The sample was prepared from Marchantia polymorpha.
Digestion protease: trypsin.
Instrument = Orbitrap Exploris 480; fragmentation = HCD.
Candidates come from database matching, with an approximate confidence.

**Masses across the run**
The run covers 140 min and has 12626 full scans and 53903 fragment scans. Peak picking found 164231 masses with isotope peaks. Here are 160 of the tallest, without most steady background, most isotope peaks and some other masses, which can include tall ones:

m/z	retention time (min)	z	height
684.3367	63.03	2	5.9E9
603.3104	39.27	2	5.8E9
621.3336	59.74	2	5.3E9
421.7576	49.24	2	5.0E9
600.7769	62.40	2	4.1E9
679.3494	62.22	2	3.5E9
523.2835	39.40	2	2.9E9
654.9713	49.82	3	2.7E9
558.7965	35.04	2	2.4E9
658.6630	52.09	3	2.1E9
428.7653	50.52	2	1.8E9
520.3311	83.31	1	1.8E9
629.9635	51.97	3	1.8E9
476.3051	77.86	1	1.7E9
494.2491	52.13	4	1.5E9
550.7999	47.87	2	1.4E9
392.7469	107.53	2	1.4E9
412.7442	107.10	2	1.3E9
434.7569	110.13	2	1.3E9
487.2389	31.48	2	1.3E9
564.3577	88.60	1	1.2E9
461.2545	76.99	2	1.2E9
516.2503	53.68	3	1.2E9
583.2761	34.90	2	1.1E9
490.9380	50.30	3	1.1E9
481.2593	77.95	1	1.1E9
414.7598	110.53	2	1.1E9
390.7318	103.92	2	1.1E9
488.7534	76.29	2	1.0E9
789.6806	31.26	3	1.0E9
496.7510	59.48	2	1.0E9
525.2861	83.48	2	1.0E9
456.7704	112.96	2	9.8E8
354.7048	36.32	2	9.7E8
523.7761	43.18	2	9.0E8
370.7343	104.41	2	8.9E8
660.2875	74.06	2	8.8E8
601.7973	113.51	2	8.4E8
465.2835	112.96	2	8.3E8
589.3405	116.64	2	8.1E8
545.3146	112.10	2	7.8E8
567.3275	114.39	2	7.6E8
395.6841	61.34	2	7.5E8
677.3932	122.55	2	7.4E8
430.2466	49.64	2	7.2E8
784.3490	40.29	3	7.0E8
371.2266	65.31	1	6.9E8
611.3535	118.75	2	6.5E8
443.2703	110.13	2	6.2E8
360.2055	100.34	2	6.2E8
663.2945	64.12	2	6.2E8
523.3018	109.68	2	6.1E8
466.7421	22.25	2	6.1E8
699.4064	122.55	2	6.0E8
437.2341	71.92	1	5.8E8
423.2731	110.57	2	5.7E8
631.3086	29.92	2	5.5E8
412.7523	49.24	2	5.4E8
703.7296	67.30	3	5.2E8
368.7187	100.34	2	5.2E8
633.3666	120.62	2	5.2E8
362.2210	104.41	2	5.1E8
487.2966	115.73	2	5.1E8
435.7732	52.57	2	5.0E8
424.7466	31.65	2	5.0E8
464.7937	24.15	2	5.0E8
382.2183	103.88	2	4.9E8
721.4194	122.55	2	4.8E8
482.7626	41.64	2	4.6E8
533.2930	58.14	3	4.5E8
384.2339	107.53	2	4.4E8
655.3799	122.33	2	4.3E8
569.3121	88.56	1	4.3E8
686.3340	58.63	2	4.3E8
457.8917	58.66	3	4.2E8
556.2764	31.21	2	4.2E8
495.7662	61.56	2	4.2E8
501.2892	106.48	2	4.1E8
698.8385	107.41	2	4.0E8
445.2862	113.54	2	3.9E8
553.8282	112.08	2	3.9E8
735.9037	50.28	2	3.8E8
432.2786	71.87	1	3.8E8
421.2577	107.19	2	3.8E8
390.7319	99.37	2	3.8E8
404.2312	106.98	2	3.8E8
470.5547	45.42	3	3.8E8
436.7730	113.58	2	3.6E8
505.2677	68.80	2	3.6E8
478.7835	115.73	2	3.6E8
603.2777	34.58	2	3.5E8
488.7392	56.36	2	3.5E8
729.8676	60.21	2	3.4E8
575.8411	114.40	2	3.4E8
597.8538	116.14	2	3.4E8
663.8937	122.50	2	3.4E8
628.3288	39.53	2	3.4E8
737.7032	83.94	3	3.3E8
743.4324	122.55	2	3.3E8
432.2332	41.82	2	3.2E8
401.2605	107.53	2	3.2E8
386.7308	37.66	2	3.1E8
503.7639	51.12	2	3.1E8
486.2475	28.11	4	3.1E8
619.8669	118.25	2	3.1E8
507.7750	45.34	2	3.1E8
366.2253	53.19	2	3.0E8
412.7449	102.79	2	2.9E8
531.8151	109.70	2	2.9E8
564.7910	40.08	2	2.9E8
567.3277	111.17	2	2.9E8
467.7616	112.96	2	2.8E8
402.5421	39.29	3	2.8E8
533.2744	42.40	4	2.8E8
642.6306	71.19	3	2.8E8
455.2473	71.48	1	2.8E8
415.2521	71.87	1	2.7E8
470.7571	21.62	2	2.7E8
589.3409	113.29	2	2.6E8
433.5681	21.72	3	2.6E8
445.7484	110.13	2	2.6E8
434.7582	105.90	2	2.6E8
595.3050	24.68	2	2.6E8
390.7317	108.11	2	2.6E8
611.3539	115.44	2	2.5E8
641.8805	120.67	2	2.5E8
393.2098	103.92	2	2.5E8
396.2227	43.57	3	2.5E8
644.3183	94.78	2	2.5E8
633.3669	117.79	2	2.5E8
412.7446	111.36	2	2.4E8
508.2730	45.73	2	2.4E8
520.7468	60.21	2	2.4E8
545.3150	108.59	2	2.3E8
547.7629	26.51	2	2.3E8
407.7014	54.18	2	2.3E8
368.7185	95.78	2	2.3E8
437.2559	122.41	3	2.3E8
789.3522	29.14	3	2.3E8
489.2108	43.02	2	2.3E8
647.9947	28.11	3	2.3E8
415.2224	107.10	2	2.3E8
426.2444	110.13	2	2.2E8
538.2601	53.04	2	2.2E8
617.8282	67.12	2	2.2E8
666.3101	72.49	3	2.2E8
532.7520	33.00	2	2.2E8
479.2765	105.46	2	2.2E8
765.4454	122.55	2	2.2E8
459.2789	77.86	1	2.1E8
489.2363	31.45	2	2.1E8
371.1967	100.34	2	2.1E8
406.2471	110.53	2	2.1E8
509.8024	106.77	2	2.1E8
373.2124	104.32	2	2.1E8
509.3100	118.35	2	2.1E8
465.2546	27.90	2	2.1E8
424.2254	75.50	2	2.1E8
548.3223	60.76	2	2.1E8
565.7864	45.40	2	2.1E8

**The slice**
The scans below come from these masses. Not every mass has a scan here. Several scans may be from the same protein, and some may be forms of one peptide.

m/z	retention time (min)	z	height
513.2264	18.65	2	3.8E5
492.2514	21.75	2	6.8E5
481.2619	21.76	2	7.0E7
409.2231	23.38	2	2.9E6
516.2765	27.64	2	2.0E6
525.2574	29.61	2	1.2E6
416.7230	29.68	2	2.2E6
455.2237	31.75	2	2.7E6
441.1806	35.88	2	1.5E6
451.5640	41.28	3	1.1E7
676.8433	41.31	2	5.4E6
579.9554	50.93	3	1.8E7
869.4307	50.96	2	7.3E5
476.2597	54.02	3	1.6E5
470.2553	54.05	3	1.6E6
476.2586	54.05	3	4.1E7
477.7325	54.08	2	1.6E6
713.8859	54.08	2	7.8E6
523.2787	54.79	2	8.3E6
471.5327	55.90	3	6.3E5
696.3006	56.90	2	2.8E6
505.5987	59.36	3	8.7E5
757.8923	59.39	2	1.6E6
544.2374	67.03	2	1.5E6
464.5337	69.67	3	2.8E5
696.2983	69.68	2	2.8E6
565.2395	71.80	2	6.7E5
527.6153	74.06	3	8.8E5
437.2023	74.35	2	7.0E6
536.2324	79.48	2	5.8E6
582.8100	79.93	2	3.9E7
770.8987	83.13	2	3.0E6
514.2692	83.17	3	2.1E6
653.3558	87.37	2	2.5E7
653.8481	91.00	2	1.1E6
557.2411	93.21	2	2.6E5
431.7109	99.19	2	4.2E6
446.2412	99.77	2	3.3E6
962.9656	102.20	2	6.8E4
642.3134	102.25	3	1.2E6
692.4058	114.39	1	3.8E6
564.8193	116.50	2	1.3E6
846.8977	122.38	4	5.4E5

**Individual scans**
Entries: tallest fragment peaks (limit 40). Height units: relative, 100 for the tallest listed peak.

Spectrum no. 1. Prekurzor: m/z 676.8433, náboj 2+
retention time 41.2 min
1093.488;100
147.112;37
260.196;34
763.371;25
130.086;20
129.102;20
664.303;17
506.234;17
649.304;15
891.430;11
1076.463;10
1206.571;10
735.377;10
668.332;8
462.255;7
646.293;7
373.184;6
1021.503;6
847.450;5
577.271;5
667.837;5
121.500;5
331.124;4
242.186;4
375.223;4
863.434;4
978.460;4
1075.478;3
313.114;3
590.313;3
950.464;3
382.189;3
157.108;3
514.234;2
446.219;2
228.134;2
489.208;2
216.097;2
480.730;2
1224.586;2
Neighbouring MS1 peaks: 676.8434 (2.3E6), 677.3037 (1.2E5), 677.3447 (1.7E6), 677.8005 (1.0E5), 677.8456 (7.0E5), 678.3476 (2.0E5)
Suggested sequence: RFSDASVQSDIK
Posterior probability: 99%
Source protein: Uncharacterized protein (AXG93_3506s1130, A0A176VKF2)
Labelled peaks: y1 147.112, y2 260.196, y3 375.223, y4 462.255, y5 590.313, y8 847.450, b4 506.234, b5 577.271, b6 664.303, b7 763.371, b7^2 382.189, b8 891.430, b8^2 446.219, b9 978.460, b10 1093.488, b11 1206.571, y1-18 129.102, y1-17 130.086, y2-18 242.186, b4-17 489.208, b6-18 646.293, b7-18^2 373.184, b9-18^2 480.730, b10-18 1075.478, b10-17 1076.463, a7 735.377, a8 863.434, a9 950.464, precursor-18^2 667.837, precursor-17^2 668.332, int QS 216.097, int VQ 228.134, int QSD-18 313.114, int QSD 331.124

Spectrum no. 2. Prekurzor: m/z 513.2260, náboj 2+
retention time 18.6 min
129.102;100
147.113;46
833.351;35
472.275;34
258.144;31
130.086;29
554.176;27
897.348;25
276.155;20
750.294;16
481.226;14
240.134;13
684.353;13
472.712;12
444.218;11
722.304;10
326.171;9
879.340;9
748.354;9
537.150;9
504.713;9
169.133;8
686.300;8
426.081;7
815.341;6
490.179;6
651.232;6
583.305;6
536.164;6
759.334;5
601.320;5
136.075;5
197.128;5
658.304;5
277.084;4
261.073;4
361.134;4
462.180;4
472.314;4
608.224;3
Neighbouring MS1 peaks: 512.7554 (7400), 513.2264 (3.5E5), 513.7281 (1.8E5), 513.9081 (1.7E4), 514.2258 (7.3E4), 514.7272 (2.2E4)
Suggested sequence: KC(mmts)M(ox)EPVEK
Posterior probability: 99%
Source protein: Uncharacterized protein (AXG93_3506s1130, A0A176VKF2)
Labelled peaks: y1 147.113, y2 276.155, y4 472.275, y5 601.320, y6 748.354, y7 897.348, b4 554.176, b5 651.232, b6 750.294, b7 879.340, y1-18 129.102, y1-17 130.086, y2-18 258.144, y5-18 583.305, y6-64 684.353, y7-64 833.351, b2-17 261.073, b3-64 361.134, b4-64 490.179, b4-18 536.164, b4-17 537.150, b6-64 686.300, b7-64 815.341, a6 722.304, precursor-64^2 481.226, precursor-17^2 504.713, int PV-28 169.133, int PV 197.128, int M(ox)E 277.084, int EPV 326.171, int C(mmts)M(ox)E 426.081

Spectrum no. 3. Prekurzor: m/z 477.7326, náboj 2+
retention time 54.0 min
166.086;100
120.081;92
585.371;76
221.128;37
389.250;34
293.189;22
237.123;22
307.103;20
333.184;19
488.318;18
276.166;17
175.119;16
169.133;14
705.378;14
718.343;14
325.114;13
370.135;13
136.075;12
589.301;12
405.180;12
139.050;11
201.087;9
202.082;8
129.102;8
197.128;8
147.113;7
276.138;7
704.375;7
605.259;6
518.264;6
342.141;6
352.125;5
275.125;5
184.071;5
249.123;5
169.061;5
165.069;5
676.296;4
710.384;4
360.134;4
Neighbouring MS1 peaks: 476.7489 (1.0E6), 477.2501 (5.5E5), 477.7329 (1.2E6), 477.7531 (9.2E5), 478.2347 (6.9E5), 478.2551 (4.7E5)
Suggested sequence: M(ox)KEIAEAF
Posterior probability: 99%
Source protein: Uncharacterized protein (AXG93_3506s1130, A0A176VKF2)
Labelled peaks: y1 166.086, y2 237.123, b2 276.138, b3 405.180, b4 518.264, b5 589.301, b6 718.343, imm(F) 120.081

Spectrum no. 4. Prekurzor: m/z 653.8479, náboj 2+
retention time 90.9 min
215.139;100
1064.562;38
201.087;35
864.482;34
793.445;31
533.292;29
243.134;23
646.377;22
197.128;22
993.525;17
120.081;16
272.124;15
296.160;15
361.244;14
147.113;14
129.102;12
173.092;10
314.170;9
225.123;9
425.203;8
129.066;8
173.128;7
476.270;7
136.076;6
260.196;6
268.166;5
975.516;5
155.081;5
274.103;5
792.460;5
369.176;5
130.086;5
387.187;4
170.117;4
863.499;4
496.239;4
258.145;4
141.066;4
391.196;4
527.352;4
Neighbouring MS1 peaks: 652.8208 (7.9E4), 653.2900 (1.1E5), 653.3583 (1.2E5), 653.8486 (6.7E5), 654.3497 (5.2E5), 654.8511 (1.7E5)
Suggested sequence: EIAEAFLGN(deam)TIK
Posterior probability: 99%
Source protein: Uncharacterized protein (AXG93_3506s1130, A0A176VKF2)
Labelled peaks: y1 147.113, y2 260.196, y3 361.244, y4 476.270, y5 533.292, y6 646.377, y7 793.445, y8 864.482, y9 993.525, y10 1064.562, b2 243.134, b3 314.170, y1-18 129.102, y1-17 130.086, y9-18 975.516, b2-18 225.123, b3-18 296.160, b4-18 425.203, b5-18 496.239, a2 215.139, int AE-28 173.092, int AE 201.087, int AEA 272.124, int GN(deam)T 274.103, int LGN(deam)T 387.187, imm(F) 120.081

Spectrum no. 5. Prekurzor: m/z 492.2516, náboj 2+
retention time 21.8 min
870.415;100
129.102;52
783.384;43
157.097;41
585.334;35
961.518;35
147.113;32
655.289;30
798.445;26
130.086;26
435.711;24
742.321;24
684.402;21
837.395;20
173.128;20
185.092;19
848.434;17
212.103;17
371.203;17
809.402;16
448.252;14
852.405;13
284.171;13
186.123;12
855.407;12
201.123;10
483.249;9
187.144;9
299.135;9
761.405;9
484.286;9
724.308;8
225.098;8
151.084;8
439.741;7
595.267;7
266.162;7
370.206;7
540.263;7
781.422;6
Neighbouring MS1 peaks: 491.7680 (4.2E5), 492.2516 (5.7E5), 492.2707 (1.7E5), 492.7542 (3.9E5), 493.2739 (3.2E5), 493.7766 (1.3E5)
Suggested sequence: LSKDEIEK and a sodium ion in place of a proton (+21.982 Da), position not fixed by the fragments
Posterior probability: 90%
Source protein: Uncharacterized protein (AXG93_3506s1130, A0A176VKF2)
Labelled peaks: y1 147.113, y4 540.263, y5 655.289, y6 783.384, y7 870.415, y7^2 435.711, b2 201.123, b7 837.395, y1-18 129.102, y1-17 130.086, y7-18 852.405, a2 173.128, a7 809.402, precursor-18^2 483.249

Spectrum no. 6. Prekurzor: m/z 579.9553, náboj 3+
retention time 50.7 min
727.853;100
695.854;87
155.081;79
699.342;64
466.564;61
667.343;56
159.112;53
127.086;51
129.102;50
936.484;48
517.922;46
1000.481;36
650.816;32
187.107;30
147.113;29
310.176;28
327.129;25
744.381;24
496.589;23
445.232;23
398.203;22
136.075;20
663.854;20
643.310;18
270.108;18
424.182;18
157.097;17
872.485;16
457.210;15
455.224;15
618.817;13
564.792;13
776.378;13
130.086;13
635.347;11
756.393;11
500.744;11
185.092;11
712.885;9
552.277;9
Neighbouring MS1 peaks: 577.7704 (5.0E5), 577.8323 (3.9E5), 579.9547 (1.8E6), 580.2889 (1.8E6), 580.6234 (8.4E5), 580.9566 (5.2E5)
Suggested sequence: VSPGPGDKPM(ox)ISVM(ox)YK
Posterior probability: 99%
Source protein: Uncharacterized protein (AXG93_3506s1130, A0A176VKF2)
Labelled peaks: y1 147.113, y2 310.176, y3 457.210, y5 643.310, y6 756.393, y8 1000.481, y8^2 500.744, y9^2 564.792, y11^2 650.816, y12^2 699.342, y13^2 727.853, y14^2 776.378, y14^3 517.922, b2 187.107, y1-18 129.102, y1-17 130.086, y8-64 936.484, y11-64^2 618.817, y12-64^2 667.343, y13-64^2 695.854, y14-64^2 744.381, a2 159.112, int PGD 270.108, int GPGD 327.129, int PGDK 398.203, int PGPGD 424.182, int PGPGDK 552.277, imm(Y) 136.075

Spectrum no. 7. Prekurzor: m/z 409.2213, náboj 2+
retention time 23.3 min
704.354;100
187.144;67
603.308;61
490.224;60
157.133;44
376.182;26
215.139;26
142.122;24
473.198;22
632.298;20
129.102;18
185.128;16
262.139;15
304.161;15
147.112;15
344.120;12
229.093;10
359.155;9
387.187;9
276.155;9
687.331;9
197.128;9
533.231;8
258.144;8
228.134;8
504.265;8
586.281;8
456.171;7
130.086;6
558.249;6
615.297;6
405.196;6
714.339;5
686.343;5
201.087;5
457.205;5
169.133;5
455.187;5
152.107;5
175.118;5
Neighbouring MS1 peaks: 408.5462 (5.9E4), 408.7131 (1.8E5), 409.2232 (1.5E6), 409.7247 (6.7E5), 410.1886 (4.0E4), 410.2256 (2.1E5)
Suggested sequence: ITINNDK
Posterior probability: 90%
Source protein: a variant or close relative of Uncharacterized protein (AXG93_3506s1130, A0A176VKF2)
Labelled peaks: y1 147.112, y2 262.139, y3 376.182, y4 490.224, y5 603.308, y6 704.354, b2 215.139, y1-18 129.102, y1-17 130.086, y3-17 359.155, y4-17 473.198, y5-17 586.281, y6-18 686.343, y6-17 687.331, b2-18 197.128, a2 187.144, int IN 228.134, int NN 229.093, int NND 344.120, int INND 457.205

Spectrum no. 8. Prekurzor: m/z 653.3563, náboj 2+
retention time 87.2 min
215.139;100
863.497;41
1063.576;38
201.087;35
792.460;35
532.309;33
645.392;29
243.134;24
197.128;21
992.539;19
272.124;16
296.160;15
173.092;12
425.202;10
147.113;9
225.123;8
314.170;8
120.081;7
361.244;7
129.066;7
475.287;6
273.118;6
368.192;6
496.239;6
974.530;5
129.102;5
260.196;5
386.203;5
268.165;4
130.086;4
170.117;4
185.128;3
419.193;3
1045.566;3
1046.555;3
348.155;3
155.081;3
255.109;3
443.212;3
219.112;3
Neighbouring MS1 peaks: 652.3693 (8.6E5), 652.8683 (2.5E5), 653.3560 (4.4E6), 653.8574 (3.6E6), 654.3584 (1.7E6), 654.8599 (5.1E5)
Relative to scan 4, this peptide measures about 0.98 Da lighter. The peaks in common include that scan's b2, b3, y1, y2 and y3. Shifted by that mass: that scan's y4 to 475.287, y5 to 532.309, y6 to 645.392, y7 to 792.460, y8 to 863.497.
Suggested sequence: EIAEAFLGNTIK
Posterior probability: 99%
Source protein: Uncharacterized protein (AXG93_3506s1130, A0A176VKF2)
Labelled peaks: y1 147.113, y2 260.196, y3 361.244, y4 475.287, y5 532.309, y6 645.392, y7 792.460, y8 863.497, y9 992.539, y10 1063.576, b2 243.134, b3 314.170, b4 443.212, y1-18 129.102, y1-17 130.086, y9-18 974.530, y10-18 1045.566, y10-17 1046.555, b2-18 225.123, b3-18 296.160, b4-18 425.202, b5-18 496.239, a2 215.139, int AE-28 173.092, int IA 185.128, int AE 201.087, int AF 219.112, int GNT-18 255.109, int AEA 272.124, int GNT 273.118, int EAF 348.155, int LGNT 386.203, int AEAF 419.193, imm(F) 120.081

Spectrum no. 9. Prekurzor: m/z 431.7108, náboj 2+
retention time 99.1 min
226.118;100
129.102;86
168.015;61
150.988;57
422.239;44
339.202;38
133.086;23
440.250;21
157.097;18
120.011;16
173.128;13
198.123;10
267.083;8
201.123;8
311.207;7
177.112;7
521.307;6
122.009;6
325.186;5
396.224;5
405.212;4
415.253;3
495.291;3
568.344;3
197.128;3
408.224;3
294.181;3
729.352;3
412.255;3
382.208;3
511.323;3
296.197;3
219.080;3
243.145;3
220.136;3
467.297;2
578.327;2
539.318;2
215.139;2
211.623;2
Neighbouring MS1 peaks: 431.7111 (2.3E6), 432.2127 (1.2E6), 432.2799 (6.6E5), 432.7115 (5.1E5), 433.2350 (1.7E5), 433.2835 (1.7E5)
Suggested sequence: GVPQITVC(mmts)
Posterior probability: 98%
Source protein: Uncharacterized protein (AXG93_3506s1130, A0A176VKF2)
Labelled peaks: y1 168.015, y2 267.083, b2 157.097, b4 382.208, b5 495.291, b6-18 578.327, a2 129.102, a5 467.297, int VPQ 325.186, int PQI 339.202, int PQIT 440.250, int PQITV 539.318

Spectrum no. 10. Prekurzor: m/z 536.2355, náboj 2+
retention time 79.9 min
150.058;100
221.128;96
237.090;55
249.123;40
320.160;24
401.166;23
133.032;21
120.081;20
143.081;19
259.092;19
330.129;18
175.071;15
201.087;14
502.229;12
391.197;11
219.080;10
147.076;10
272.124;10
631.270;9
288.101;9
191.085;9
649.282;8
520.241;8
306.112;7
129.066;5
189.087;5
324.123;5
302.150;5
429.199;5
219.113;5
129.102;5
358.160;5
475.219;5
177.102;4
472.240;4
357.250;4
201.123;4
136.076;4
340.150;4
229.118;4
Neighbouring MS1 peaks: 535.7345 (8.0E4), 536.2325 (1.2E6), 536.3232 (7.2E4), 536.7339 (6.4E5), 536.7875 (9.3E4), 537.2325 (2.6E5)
Suggested sequence: TFAAEEVSSM
Posterior probability: 99%
Source protein: Uncharacterized protein (AXG93_3506s1130, A0A176VKF2)
Labelled peaks: y1 150.058, y2 237.090, y3 324.123, b2 249.123, b3 320.160, b4 391.197, b5 520.241, b6 649.282, y2-18 219.080, y3-18 306.112, b3-18 302.150, b5-18 502.229, b6-18 631.270, a2 221.128, int AA 143.081, int SS-28 147.076, int SS 175.071, int AE 201.087, int EV-28 201.123, int FA 219.113, int EV 229.118, int EE 259.092, int AAE 272.124, int AEE 330.129, int EEV-18 340.150, int EEV 358.160, int AAEE 401.166, int AEEV 429.199, imm(F) 120.081

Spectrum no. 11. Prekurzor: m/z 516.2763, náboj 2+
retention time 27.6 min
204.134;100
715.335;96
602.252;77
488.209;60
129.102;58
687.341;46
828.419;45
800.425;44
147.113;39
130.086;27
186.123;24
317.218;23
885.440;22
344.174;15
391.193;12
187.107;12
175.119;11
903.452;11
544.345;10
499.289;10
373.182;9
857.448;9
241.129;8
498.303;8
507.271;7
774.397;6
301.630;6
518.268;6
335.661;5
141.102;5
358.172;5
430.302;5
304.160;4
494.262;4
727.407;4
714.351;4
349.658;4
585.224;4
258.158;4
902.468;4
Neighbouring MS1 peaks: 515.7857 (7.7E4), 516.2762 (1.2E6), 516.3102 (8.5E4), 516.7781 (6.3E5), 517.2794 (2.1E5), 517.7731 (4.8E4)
Suggested sequence: TRDN(deam)NLLGK
Posterior probability: 98%
Source protein: Uncharacterized protein (AXG93_3506s1130, A0A176VKF2)
Labelled peaks: y1 147.113, y2 204.134, y3 317.218, y4 430.302, y5 544.345, y7 774.397, b2 258.158, b3 373.182, b4 488.209, b5 602.252, b5^2 301.630, b6 715.335, b6^2 358.172, b7 828.419, b8 885.440, y1-18 129.102, y1-17 130.086, y2-18 186.123, y2-17 187.107, b2-17 241.129, b5-17 585.224, b6-17^2 349.658, a6 687.341, a7 800.425, a8 857.448, precursor-18^2 507.271

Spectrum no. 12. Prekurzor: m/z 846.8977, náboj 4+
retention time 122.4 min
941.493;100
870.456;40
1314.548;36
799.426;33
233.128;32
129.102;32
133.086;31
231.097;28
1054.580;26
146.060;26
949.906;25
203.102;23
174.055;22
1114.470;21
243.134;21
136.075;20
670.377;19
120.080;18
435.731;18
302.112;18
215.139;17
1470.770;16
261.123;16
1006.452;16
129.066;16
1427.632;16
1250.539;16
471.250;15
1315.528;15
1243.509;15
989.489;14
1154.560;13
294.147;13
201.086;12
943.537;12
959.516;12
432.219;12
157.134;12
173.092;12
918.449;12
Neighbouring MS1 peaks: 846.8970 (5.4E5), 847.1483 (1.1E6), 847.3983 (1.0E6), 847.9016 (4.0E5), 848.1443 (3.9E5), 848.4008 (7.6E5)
Suggested sequence: KIEEAVEAAIEW(kyn)LDNNQLAEADEFDDKM(ox)K
Posterior probability: 40%
Source protein: a variant or close relative of Uncharacterized protein (AXG93_3506s1130, A0A176VKF2), if the peptide is right
Labelled peaks: y2 294.147, y9 1114.470, y10 1243.509, y11 1314.548, y12 1427.632, y16^2 949.906, y17^2 1006.452, b6 670.377, b7 799.426, b8 870.456, b8^2 435.731, b9 941.493, b9^2 471.250, b10 1054.580, y1-18 129.102, int EA-28 173.092, int EA 201.086, int IE-28 215.139, int IE 243.134, imm(F) 120.080

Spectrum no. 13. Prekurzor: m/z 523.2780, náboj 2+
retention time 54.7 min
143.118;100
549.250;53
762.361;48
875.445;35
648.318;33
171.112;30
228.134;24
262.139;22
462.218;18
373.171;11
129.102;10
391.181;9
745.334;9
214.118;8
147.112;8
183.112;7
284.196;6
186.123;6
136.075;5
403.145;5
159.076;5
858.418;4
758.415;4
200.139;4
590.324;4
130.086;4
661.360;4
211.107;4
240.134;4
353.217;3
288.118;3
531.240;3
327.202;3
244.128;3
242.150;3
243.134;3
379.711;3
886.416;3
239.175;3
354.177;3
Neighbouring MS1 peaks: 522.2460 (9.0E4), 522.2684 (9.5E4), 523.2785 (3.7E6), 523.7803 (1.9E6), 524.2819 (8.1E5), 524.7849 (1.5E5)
Suggested sequence: GILNVSAEDK
Posterior probability: 99%
Source protein: Uncharacterized protein (AXG93_3506s1130, A0A176VKF2)
Labelled peaks: y1 147.112, y2 262.139, y3 391.181, y4 462.218, y5 549.250, y6 648.318, y7 762.361, y8 875.445, b2 171.112, b3 284.196, y1-18 129.102, y1-17 130.086, y2-18 244.128, y3-18 373.171, y5-18 531.240, y7-17 745.334, y8-17 858.418, a2 143.118, int SA 159.076, int NV-28 186.123, int LN-28 200.139, int NV 214.118, int LN 228.134, int SAE 288.118, int LNV 327.202, int SAED 403.145

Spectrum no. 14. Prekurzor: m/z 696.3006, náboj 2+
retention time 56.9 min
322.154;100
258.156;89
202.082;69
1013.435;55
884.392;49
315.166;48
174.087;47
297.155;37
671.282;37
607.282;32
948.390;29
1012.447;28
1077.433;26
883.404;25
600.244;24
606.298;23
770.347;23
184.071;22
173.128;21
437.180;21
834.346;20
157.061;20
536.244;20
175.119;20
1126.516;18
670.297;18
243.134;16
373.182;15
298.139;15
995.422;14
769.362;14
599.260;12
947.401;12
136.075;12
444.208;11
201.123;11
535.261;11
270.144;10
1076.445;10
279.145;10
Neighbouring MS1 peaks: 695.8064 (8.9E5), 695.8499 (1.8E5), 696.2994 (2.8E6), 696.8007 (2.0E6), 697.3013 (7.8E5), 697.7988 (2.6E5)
Suggested sequence: NSLENYAYN(deam)M(ox)R
Posterior probability: 90%
Source protein: Uncharacterized protein (AXG93_3506s1130, A0A176VKF2)
Labelled peaks: y1 175.119, y2 322.154, y3 437.180, y4 600.244, y5 671.282, y6 834.346, y7 948.390, y8 1077.433, b2 202.082, b3 315.166, b4 444.208, y2-64 258.156, y3-64 373.182, y4-64 536.244, y5-64 607.282, y6-64 770.347, y7-64 884.392, y8-64 1013.435, y9-64 1126.516, b2-18 184.071, b3-18 297.155, b3-17 298.139, a2 174.087, int SL-28 173.128, int SL 201.123, int LE 243.134, imm(Y) 136.075

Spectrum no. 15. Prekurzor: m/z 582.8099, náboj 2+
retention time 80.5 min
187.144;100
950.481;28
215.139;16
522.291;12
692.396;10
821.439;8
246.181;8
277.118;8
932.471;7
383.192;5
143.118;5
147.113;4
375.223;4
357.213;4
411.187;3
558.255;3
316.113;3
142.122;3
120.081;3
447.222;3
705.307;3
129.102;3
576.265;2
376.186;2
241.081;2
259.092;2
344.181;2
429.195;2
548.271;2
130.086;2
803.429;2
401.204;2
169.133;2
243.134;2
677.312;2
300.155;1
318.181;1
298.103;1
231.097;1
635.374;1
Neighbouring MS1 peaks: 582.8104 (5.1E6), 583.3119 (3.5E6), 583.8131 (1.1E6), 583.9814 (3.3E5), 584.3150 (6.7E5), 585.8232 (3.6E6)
Suggested sequence: TIEEGIFEVK
Posterior probability: 99%
Source protein: Uncharacterized protein (AXG93_3506s1130, A0A176VKF2)
Labelled peaks: y1 147.113, y2 246.181, y3 375.223, y4 522.291, y5 635.374, y6 692.396, y7 821.439, y8 950.481, b2 215.139, b3 344.181, y1-18 129.102, y1-17 130.086, y3-18 357.213, y7-18 803.429, y8-18 932.471, a2 187.144, int EE-28 231.097, int EE-18 241.081, int IE 243.134, int EE 259.092, int FE 277.118, int EEG-18 298.103, int EGI 300.155, int EEG 316.113, int GIF 318.181, int FEV 376.186, int IEEG 429.195, int EGIF 447.222, imm(F) 120.081

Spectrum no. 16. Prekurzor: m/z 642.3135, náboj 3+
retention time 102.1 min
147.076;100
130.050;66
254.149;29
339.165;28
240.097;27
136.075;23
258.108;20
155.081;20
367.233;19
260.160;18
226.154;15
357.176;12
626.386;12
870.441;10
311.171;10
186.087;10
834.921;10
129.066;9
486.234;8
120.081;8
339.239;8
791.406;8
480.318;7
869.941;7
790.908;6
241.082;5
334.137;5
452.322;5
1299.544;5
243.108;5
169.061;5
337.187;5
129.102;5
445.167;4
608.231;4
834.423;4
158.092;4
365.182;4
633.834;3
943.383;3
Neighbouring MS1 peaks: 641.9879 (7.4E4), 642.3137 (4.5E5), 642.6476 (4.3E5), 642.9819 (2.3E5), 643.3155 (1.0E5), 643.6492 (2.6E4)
Suggested sequence: EQVFSTYSDNQPGVLIQ
Posterior probability: 90%
Source protein: Uncharacterized protein (AXG93_3506s1130, A0A176VKF2)
Labelled peaks: y1 147.076, y2 260.160, y6 626.386, b2 258.108, b3 357.176, b11 1299.544, y1-18 129.066, y1-17 130.050, b2-18 240.097, b2-17 241.082, b3-18 339.165, b4-18 486.234, int PG 155.081, int NQ 243.108, int PGV 254.149, int PGVL 367.233, int SDNQ 445.167, int PGVLI 480.318, imm(F) 120.081, imm(Y) 136.075

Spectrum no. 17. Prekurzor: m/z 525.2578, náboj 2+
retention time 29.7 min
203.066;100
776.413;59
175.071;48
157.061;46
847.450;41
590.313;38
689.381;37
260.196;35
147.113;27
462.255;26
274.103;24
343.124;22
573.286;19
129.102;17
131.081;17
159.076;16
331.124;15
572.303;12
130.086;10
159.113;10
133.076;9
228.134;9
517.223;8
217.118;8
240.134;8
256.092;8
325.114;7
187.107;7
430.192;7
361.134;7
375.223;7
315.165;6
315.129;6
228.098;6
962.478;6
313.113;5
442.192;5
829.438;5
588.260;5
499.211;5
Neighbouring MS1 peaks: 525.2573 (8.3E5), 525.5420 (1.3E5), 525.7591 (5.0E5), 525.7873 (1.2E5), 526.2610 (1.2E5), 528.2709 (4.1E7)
Compared with scan 1, the neutral mass is about 303.17 Da lighter. The peaks in common include that scan's y1, y2, y3, y4, y5 and y8. Moved by the same mass: scan 1's b4 to 203.066 (b2 here), b5 to 274.103 (b3 here), b6 to 361.134 (b4 here), b8 to 588.260 (b6 here).
Suggested sequence: SDASVQSDIK
Posterior probability: 99%
Source protein: Uncharacterized protein (AXG93_3506s1130, A0A176VKF2)
Labelled peaks: y1 147.113, y2 260.196, y3 375.223, y4 462.255, y5 590.313, y6 689.381, y7 776.413, y8 847.450, y9 962.478, b2 203.066, b3 274.103, b4 361.134, b6 588.260, y1-18 129.102, y1-17 130.086, y5-18 572.303, y5-17 573.286, y8-18 829.438, b3-18 256.092, b4-18 343.124, b5-18 442.192, a2 175.071, int AS-28 131.081, int AS 159.076, int SV-28 159.113, int SV 187.107, int VQ 228.134, int QSD-18 313.113, int SVQ 315.165, int QSD 331.124, int VQSD 430.192

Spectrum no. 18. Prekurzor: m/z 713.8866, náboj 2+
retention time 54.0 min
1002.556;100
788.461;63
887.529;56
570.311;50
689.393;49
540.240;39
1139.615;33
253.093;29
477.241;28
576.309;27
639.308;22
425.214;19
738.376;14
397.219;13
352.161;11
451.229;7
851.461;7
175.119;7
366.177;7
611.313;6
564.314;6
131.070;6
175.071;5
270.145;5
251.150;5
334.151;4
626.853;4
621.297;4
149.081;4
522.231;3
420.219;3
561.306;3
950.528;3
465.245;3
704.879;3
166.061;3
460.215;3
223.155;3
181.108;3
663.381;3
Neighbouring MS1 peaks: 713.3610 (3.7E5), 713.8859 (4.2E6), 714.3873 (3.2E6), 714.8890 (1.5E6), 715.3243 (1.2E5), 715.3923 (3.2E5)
Suggested sequence: SSIHDVVLVGGSTR
Posterior probability: 99%
Source protein: Uncharacterized protein (AXG93_3506s1130, A0A176VKF2)
Labelled peaks: y1 175.119, y4 420.219, y5 477.241, y6 576.309, y7 689.393, y8 788.461, y9 887.529, y10 1002.556, y11 1139.615, y11^2 570.311, y12^2 626.853, b2 175.071, b4 425.214, b5 540.240, b6 639.308, b7 738.376, b8 851.461, b9 950.528, y5-17 460.215, y11-18^2 561.306, b3-18 270.145, b5-18 522.231, b6-18 621.297, a4 397.219, a6 611.313, precursor-18^2 704.879, int IH-28 223.155, int IH 251.150, int HD 253.093, int HDV 352.161, int IHD 366.177, int HDVV 451.229, int IHDV 465.245

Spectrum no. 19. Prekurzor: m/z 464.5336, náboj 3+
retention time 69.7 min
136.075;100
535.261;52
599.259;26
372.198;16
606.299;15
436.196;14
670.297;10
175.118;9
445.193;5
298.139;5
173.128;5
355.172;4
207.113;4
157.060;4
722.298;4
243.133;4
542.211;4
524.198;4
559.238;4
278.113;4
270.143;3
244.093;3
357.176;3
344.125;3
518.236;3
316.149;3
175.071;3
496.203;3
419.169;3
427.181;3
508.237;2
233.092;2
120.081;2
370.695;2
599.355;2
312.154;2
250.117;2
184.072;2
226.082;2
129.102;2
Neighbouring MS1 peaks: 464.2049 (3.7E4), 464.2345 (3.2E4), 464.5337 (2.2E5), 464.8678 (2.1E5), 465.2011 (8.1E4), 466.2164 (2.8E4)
Suggested sequence: N(deam)SLENYAYNM(ox)R
Posterior probability: 90%
Source protein: Uncharacterized protein (AXG93_3506s1130, A0A176VKF2)
Labelled peaks: y1 175.118, y3 436.196, y4 599.259, y5 670.297, b3 316.149, b4 445.193, b5 559.238, b6 722.298, y3-64 372.198, y3-17 419.169, y4-64 535.261, y5-64 606.299, b3-18 298.139, b4-18 427.181, b5-17 542.211, a2 175.071, int EN-18 226.082, int LE 243.133, int EN 244.093, int NY-28 250.117, int NY 278.113, int LEN 357.176, imm(Y) 136.075

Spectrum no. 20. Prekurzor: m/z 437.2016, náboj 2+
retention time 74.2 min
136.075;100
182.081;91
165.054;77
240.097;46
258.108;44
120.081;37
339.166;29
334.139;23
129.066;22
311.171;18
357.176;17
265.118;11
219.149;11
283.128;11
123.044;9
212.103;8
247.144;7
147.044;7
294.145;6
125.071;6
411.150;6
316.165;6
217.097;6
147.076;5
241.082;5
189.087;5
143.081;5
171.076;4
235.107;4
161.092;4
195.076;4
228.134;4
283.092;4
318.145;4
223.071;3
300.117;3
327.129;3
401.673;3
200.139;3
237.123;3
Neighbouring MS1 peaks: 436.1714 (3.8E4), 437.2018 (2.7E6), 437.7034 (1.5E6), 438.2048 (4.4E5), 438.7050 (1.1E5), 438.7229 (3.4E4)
Suggested sequence: EQVFSTY
Posterior probability: 90%
Source protein: Uncharacterized protein (AXG93_3506s1130, A0A176VKF2)
Labelled peaks: y1 182.081, y2 283.128, b2 258.108, b3 357.176, y2-18 265.118, b2-18 240.097, b2-17 241.082, b3-18 339.166, int ST-28 161.092, int ST-18 171.076, int ST 189.087, int QV-28 200.139, int FS-18 217.097, int VF-28 219.149, int QV 228.134, int FS 235.107, int VF 247.144, imm(F) 120.081, imm(Y) 136.075

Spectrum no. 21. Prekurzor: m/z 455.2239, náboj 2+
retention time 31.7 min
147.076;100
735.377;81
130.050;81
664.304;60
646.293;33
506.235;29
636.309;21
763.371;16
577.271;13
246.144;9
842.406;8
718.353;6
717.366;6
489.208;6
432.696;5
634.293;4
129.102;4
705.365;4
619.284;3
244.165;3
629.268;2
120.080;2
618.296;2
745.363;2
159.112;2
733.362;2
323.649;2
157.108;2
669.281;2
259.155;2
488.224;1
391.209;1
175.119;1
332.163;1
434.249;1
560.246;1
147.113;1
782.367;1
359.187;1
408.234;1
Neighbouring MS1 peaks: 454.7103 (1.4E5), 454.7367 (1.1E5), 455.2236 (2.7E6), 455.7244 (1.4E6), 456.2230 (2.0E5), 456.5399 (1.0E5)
Relative to scan 1, the neutral mass is about 443.24 Da lighter. The peaks in common include that scan's b4, b5, b6 and b7. Moved by the same mass: that scan's y5 to 147.076 (y1 here).
Suggested sequence: RFSDASVQ
Posterior probability: 99%
Source protein: Uncharacterized protein (AXG93_3506s1130, A0A176VKF2)
Labelled peaks: y1 147.076, y2 246.144, b3 391.209, b4 506.235, b5 577.271, b6 664.304, b7 763.371, y1-17 130.050, b4-18 488.224, b4-17 489.208, b5-17 560.246, b6-18 646.293, b6-18^2 323.649, b7-18 745.363, a6 636.309, a7 735.377, imm(F) 120.080

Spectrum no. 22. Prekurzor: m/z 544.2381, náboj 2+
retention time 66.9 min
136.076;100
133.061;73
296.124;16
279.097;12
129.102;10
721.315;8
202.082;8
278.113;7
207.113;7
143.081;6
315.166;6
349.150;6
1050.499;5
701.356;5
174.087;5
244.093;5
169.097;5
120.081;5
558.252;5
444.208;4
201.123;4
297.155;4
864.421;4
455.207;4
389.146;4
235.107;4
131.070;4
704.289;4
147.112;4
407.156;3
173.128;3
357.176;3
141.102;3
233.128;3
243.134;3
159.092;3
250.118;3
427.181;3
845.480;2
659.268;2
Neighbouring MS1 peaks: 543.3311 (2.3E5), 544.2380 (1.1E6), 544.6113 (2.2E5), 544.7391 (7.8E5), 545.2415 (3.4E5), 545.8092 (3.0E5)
Relative to scan 14, this peptide measures about 304.12 Da lighter. The peaks in common include that scan's b2, b3 and b4. Moved by the same mass: that scan's y3 to 133.061 (y1 here), y4 to 296.124 (y2 here).
Suggested sequence: NSLENYAYN
Posterior probability: 99%
Source protein: Uncharacterized protein (AXG93_3506s1130, A0A176VKF2)
Labelled peaks: y1 133.061, y2 296.124, b2 202.082, b3 315.166, b4 444.208, b5 558.252, b6 721.315, y2-18 278.113, y2-17 279.097, y3-18 349.150, b3-18 297.155, b4-17 427.181, b6-17 704.289, a2 174.087, int SL-28 173.128, int SL 201.123, int YA-28 207.113, int YA 235.107, int LE 243.134, int EN 244.093, int LEN 357.176, int ENY-18 389.146, int ENY 407.156, imm(Y) 136.076

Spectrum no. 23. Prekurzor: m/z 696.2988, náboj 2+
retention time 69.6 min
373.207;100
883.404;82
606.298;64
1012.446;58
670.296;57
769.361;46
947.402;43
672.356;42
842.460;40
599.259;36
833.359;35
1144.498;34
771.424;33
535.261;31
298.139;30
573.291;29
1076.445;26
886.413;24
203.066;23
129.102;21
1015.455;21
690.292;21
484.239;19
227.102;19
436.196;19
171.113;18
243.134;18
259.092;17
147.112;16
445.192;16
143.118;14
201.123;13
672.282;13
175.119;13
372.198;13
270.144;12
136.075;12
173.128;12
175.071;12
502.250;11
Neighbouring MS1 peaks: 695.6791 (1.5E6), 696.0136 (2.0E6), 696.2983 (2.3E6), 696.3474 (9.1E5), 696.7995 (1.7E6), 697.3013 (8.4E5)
The same neutral mass as scan 19, at another charge and at about the same time. Recurring here: that scan's b4, y1, y3, y4 and y5.
Suggested sequence: N(deam)SLENYAYNM(ox)R
Posterior probability: 98%
Source protein: Uncharacterized protein (AXG93_3506s1130, A0A176VKF2)
Labelled peaks: y1 175.119, y3 436.196, y4 599.259, y5 670.296, y6 833.359, y7 947.402, y8 1076.445, b2 203.066, b4 445.192, y3-64 372.198, y4-64 535.261, y5-64 606.298, y6-64 769.361, y7-64 883.404, y8-64 1012.446, b3-18 298.139, a2 175.071, imm(Y) 136.075

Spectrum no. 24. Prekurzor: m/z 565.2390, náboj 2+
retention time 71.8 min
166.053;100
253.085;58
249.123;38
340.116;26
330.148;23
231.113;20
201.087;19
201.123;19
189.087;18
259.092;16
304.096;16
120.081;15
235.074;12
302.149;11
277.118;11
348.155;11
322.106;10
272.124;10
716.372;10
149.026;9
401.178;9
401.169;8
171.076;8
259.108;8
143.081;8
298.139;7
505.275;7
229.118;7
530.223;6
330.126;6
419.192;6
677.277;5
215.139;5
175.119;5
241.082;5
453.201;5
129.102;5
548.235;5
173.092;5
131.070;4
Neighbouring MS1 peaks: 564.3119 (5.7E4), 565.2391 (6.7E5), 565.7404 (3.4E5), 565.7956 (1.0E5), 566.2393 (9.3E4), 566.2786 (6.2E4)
Suggested sequence: EFAAEEISSM(ox)
Posterior probability: 99%
Source protein: a variant or close relative of Uncharacterized protein (AXG93_3506s1130, A0A176VKF2)
Labelled peaks: y1 166.053, y2 253.085, y3 340.116, y4 453.201, b2 277.118, b3 348.155, b4 419.192, b5 548.235, b6 677.277, y2-64 189.087, y2-18 235.074, y3-18 322.106, b2-18 259.108, b3-18 330.148, b4-18 401.178, b5-18 530.223, a2 249.123, int AA 143.081, int AE-28 173.092, int AE 201.087, int IS 201.123, int EE-18 241.082, int EE 259.092, int AAE 272.124, int AAEE 401.169, imm(F) 120.081

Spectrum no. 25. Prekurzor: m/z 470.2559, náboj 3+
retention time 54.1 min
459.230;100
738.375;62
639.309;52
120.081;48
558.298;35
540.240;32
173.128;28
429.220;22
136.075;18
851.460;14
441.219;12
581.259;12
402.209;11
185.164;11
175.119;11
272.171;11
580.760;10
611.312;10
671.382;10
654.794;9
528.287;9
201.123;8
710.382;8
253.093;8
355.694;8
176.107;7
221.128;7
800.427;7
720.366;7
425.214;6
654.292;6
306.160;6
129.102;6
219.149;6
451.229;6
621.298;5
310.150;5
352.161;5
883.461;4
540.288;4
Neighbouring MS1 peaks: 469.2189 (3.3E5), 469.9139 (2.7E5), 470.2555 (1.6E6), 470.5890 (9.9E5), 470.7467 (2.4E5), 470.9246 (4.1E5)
Against scan 18, the neutral mass is about 18.01 Da lighter. The peaks in common include scan 18's b4, b5, b6, b7, b8 and y1. Moved by the same mass: scan 18's y4 to 402.209, y5 to 459.230, y6 to 558.298, y7 to 671.382.
Suggested sequence: SSIHDVVLVGGST(-h2o)R
Posterior probability: 50%
Alternative assignments: SSIHDVVLVGGS(-h2o)TR (40%)
Same sequence; the site is what is uncertain.
Source protein: Uncharacterized protein (AXG93_3506s1130, A0A176VKF2)
Labelled peaks (top candidate): y1 175.119, y4 402.209, y5 459.230, y6 558.298, y7 671.382, b4 425.214, b5 540.240, b6 639.309, b7 738.375, b8 851.460, y5-18 441.219, y6-18 540.288, b6-18 621.298, b7-18 720.366, a6 611.312, a7 710.382, int SI-28 173.128, int SI 201.123, int HD 253.093, int HDV 352.161, int HDVV 451.229

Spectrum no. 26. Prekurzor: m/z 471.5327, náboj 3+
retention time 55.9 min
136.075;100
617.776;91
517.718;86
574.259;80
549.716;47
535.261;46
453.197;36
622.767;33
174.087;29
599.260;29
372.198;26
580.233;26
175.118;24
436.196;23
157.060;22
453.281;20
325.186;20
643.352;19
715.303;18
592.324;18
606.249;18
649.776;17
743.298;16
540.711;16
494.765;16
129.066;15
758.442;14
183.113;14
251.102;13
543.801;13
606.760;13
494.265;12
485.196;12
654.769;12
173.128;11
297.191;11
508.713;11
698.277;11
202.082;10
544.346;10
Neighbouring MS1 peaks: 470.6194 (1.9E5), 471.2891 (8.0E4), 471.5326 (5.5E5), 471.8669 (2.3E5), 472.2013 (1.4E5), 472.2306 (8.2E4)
Against scan 23, the neutral mass is about 20.99 Da heavier. Shared peaks include scan 23's y1, y3 and y4.
Suggested sequence: NSLENYAYNM(ox)R with a sodium ion in place of a proton (+21.982 Da); the site is not settled
Posterior probability: 90%
Source protein: Uncharacterized protein (AXG93_3506s1130, A0A176VKF2)
Labelled peaks: y1 175.118, y3 436.196, y4 599.260, y8^2 549.716, y10^2 649.776, b2 202.082, b5 580.233, b6 743.298, y3-64 372.198, y4-64 535.261, y8-64^2 517.718, y8-18^2 540.711, y10-64^2 617.776, a2 174.087, a6 715.303, imm(Y) 136.075

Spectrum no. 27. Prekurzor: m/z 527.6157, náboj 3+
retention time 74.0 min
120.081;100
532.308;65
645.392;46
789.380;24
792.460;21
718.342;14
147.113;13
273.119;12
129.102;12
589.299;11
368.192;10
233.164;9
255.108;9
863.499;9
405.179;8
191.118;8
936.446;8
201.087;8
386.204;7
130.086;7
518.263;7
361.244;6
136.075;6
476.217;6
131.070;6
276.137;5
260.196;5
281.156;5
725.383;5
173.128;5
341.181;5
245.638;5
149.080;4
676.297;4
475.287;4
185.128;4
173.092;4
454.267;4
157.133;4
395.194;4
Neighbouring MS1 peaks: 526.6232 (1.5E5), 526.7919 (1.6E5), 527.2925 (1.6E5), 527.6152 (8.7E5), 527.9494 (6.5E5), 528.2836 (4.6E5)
Compared with scan 3, the neutral mass is about 626.37 Da heavier. The peaks in common include scan 3's b2, b3, b4, b5 and b6. Shifted by that mass: scan 3's y1 to 792.460 (y7 here), y2 to 863.499 (y8 here).
Suggested sequence: M(ox)KEIAEAFLGNTIK
Posterior probability: 99%
Source protein: Uncharacterized protein (AXG93_3506s1130, A0A176VKF2)
Labelled peaks: y1 147.113, y2 260.196, y3 361.244, y4 475.287, y5 532.308, y6 645.392, y7 792.460, y8 863.499, b2 276.137, b3 405.179, b4 518.263, b5 589.299, b6 718.342, b7 789.380, b7^2 395.194, b8 936.446, y1-18 129.102, y1-17 130.086, b3-64 341.181, b4-64 454.267, b7-64 725.383, int IA-28 157.133, int AE-28 173.092, int IA 185.128, int AE 201.087, int GNT-18 255.108, int GNT 273.119, int LGNT 386.204, imm(F) 120.081

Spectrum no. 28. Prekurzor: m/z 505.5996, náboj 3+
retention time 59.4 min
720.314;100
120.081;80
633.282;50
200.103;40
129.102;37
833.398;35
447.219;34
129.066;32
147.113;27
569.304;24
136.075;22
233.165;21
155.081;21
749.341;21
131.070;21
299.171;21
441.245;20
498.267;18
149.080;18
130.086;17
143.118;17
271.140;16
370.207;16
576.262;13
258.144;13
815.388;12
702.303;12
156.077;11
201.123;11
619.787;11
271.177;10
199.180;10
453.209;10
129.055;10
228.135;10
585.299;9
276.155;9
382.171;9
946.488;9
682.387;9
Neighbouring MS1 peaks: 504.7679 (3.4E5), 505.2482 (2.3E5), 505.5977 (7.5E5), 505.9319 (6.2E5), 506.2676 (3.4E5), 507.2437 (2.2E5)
Suggested sequence: GAAVQAAILSGEGNEK
Posterior probability: 99%
Source protein: Uncharacterized protein (AXG93_3506s1130, A0A176VKF2)
Labelled peaks: y1 147.113, y2 276.155, y4 447.219, y5 576.262, y6 633.282, y7 720.314, y8 833.398, y9 946.488, b2 129.066, b3 200.103, b4 299.171, b6 498.267, b7 569.304, b8 682.387, y1-18 129.102, y1-17 130.086, y2-18 258.144, y7-18 702.303, y8-18 815.388, a4 271.177, int LS 201.123, int VQ 228.135, int QAA 271.140, int AAVQ 370.207

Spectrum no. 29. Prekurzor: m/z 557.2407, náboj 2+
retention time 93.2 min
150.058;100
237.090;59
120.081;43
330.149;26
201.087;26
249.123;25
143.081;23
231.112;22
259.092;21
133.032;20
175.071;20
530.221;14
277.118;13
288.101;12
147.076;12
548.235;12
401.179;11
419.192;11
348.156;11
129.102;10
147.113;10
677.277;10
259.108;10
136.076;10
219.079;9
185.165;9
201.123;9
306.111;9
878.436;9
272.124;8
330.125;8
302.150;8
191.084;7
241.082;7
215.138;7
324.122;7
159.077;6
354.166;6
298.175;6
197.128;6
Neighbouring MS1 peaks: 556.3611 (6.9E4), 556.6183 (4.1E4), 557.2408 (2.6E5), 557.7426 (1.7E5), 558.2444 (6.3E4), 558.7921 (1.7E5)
Compared with scan 24, the neutral mass is about 16.00 Da lighter. Recurring here: scan 24's b2, b3, b4, b5 and b6. Moved by the same mass: scan 24's y1 to 150.058, y2 to 237.090, y3 to 324.122.
Suggested sequence: EFAAEEISSM
Posterior probability: 99%
Source protein: a variant or close relative of Uncharacterized protein (AXG93_3506s1130, A0A176VKF2)
Labelled peaks: y1 150.058, y2 237.090, y3 324.122, b2 277.118, b3 348.156, b4 419.192, b5 548.235, b6 677.277, y2-18 219.079, y3-18 306.111, b2-18 259.108, b4-18 401.179, b5-18 530.221, a2 249.123, int AA 143.081, int SS-28 147.076, int SS 175.071, int AE 201.087, int IS 201.123, int EE-18 241.082, int EE 259.092, int AAE 272.124, imm(F) 120.081

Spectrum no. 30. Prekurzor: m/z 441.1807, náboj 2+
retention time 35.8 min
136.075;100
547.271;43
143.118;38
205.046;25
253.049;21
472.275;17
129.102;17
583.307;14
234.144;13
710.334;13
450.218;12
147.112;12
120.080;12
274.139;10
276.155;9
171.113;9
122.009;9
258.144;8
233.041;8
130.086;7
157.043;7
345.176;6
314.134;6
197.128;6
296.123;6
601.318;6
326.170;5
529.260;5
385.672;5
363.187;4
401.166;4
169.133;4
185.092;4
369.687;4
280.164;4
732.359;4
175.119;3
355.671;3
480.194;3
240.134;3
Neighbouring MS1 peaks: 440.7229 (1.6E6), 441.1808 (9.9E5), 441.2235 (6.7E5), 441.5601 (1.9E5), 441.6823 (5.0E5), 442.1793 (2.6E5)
Compared with scan 2, this peptide measures about 144.09 Da lighter. The peaks in common include scan 2's y1, y2, y4 and y5.
Suggested sequence: C(mmts)MEPVEK
Posterior probability: 99%
Source protein: Uncharacterized protein (AXG93_3506s1130, A0A176VKF2)
Labelled peaks: y1 147.112, y2 276.155, y4 472.275, y5 601.318, y6 732.359, y1-18 129.102, y1-17 130.086, y2-18 258.144, y5-18 583.307, a1 122.009, a2 253.049, int EPV 326.170

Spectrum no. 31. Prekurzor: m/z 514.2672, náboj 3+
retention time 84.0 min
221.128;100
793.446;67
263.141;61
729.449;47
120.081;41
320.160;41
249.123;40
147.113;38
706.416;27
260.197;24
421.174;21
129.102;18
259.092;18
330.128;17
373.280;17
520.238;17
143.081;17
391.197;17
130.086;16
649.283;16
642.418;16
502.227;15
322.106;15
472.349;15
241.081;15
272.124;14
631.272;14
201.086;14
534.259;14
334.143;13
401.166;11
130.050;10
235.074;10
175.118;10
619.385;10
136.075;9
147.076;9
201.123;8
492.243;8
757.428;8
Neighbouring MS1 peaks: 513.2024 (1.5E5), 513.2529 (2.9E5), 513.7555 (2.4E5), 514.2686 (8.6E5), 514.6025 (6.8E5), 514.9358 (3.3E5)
Compared with scan 10, this peptide measures about 469.32 Da heavier. Shared peaks include scan 10's b2, b3, b4, b5 and b6. Moved by the same mass: that scan's y1 to 619.385 (y5 here), y2 to 706.416 (y6 here), y3 to 793.446 (y7 here).
Suggested sequence: TFAAEEVSSM(ox)VLIK
Posterior probability: 99%
Source protein: Uncharacterized protein (AXG93_3506s1130, A0A176VKF2)
Labelled peaks: y1 147.113, y2 260.197, y3 373.280, y4 472.349, y5 619.385, y6 706.416, y7 793.446, b2 249.123, b3 320.160, b4 391.197, b5 520.238, b6 649.283, y1-18 129.102, y1-17 130.086, y6-64 642.418, y7-64 729.449, b5-18 502.227, b6-18 631.272, a2 221.128, a5 492.243, int AA 143.081, int AE 201.086, int SM(ox) 235.074, int EE-18 241.081, int EE 259.092, int AAE 272.124, int SSM(ox) 322.106, int AEE 330.128, int SM(ox)V 334.143, int AAEE 401.166, int VSSM(ox) 421.174, imm(F) 120.081

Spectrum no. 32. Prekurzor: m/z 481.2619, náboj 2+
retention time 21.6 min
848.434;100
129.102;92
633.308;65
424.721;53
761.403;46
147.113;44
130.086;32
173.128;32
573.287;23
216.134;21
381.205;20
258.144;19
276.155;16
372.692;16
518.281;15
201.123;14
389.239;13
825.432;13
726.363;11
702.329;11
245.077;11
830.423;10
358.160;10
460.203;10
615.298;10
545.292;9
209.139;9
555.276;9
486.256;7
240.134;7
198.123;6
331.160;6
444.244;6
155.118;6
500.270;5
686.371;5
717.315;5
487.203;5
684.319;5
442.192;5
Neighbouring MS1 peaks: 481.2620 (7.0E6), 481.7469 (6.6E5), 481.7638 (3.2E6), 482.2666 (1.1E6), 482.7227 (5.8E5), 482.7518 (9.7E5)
Against scan 5, the neutral mass is about 21.98 Da lighter. Recurring here: that scan's b2 and y1. Moved by the same mass, divided by the ion's charge: scan 5's y4 to 518.281, y5 to 633.308, y6 to 761.403, y7 to 848.434, y7^2 to 424.721.
Suggested sequence: LSKDEIEK
Posterior probability: 99%
Source protein: Uncharacterized protein (AXG93_3506s1130, A0A176VKF2)
Labelled peaks: y1 147.113, y2 276.155, y3 389.239, y4 518.281, y5 633.308, y6 761.403, y6^2 381.205, y7 848.434, y7^2 424.721, b2 201.123, b4 444.244, b5 573.287, b6 686.371, y1-18 129.102, y1-17 130.086, y2-18 258.144, y4-18 500.270, y5-18 615.298, y6-17^2 372.692, y7-18 830.423, b5-18 555.276, a2 173.128, a5 545.292, int SK-18 198.123, int SK 216.134, int DE 245.077, int SKD 331.160, int DEI 358.160, int SKDE 460.203, int KDEI 486.256, int DEIE 487.203

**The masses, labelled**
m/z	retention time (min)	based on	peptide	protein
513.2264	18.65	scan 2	KC(mmts)M(ox)EPVEK	Uncharacterized protein (A0A176VKF2)
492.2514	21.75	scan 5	LSKDEIEK plus a sodium ion in place of a proton (+21.982 Da), site not determined	Uncharacterized protein (A0A176VKF2)
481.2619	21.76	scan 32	LSKDEIEK	Uncharacterized protein (A0A176VKF2)
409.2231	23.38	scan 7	ITINNDK	a variant or close relative of Uncharacterized protein (A0A176VKF2)
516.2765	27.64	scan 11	TRDN(deam)NLLGK	Uncharacterized protein (A0A176VKF2)
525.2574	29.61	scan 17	SDASVQSDIK	Uncharacterized protein (A0A176VKF2)
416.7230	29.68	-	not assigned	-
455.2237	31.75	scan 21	RFSDASVQ	Uncharacterized protein (A0A176VKF2)
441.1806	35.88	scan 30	C(mmts)MEPVEK	Uncharacterized protein (A0A176VKF2)
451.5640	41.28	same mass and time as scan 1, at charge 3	RFSDASVQSDIK	Uncharacterized protein (A0A176VKF2)
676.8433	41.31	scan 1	RFSDASVQSDIK	Uncharacterized protein (A0A176VKF2)
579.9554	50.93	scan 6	VSPGPGDKPM(ox)ISVM(ox)YK	Uncharacterized protein (A0A176VKF2)
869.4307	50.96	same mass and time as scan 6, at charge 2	VSPGPGDKPM(ox)ISVM(ox)YK	Uncharacterized protein (A0A176VKF2)
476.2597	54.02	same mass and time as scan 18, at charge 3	SSIHDVVLVGGSTR	Uncharacterized protein (A0A176VKF2)
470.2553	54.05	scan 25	SSIHDVVLVGGST(-h2o)R (site uncertain)	Uncharacterized protein (A0A176VKF2)
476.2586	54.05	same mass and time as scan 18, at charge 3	SSIHDVVLVGGSTR	Uncharacterized protein (A0A176VKF2)
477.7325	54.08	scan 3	M(ox)KEIAEAF	Uncharacterized protein (A0A176VKF2)
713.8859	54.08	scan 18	SSIHDVVLVGGSTR	Uncharacterized protein (A0A176VKF2)
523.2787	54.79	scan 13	GILNVSAEDK	Uncharacterized protein (A0A176VKF2)
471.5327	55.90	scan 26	NSLENYAYNM(ox)R + a sodium ion in place of a proton (+21.982 Da) (site open)	Uncharacterized protein (A0A176VKF2)
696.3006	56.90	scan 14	NSLENYAYN(deam)M(ox)R	Uncharacterized protein (A0A176VKF2)
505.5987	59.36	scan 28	GAAVQAAILSGEGNEK	Uncharacterized protein (A0A176VKF2)
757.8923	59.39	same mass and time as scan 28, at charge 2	GAAVQAAILSGEGNEK	Uncharacterized protein (A0A176VKF2)
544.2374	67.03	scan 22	NSLENYAYN	Uncharacterized protein (A0A176VKF2)
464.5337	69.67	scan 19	N(deam)SLENYAYNM(ox)R	Uncharacterized protein (A0A176VKF2)
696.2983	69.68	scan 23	N(deam)SLENYAYNM(ox)R	Uncharacterized protein (A0A176VKF2)
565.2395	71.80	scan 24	EFAAEEISSM(ox)	a variant or close relative of Uncharacterized protein (A0A176VKF2)
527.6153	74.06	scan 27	M(ox)KEIAEAFLGNTIK	Uncharacterized protein (A0A176VKF2)
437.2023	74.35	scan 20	EQVFSTY	Uncharacterized protein (A0A176VKF2)
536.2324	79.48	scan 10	TFAAEEVSSM	Uncharacterized protein (A0A176VKF2)
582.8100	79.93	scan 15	TIEEGIFEVK	Uncharacterized protein (A0A176VKF2)
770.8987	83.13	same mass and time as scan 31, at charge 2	TFAAEEVSSM(ox)VLIK	Uncharacterized protein (A0A176VKF2)
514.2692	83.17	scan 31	TFAAEEVSSM(ox)VLIK	Uncharacterized protein (A0A176VKF2)
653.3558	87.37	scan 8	EIAEAFLGNTIK	Uncharacterized protein (A0A176VKF2)
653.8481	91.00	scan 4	EIAEAFLGN(deam)TIK	Uncharacterized protein (A0A176VKF2)
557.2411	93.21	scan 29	EFAAEEISSM	a variant or close relative of Uncharacterized protein (A0A176VKF2)
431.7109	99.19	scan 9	GVPQITVC(mmts)	Uncharacterized protein (A0A176VKF2)
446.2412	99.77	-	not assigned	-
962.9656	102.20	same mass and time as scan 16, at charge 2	EQVFSTYSDNQPGVLIQ	Uncharacterized protein (A0A176VKF2)
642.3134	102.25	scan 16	EQVFSTYSDNQPGVLIQ	Uncharacterized protein (A0A176VKF2)
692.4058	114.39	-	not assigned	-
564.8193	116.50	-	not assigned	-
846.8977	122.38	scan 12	KIEEAVEAAIEW(kyn)LDNNQLAEADEFDDKM(ox)K (only a guess)	a variant or close relative of Uncharacterized protein (A0A176VKF2), if the peptide is right

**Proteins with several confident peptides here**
- Scans 1, 2, 3, 4, 5, 6, 7, 8, 9, 10, 11, 13, 14, 15, 16, 17, 18, 19, 20, 21, 22, 23, 24, 25, 26, 27, 28, 29, 30, 31 and 32: 24 peptides of Uncharacterized protein (AXG93_3506s1130, A0A176VKF2) or of its close relatives. Scan 12 may belong here too.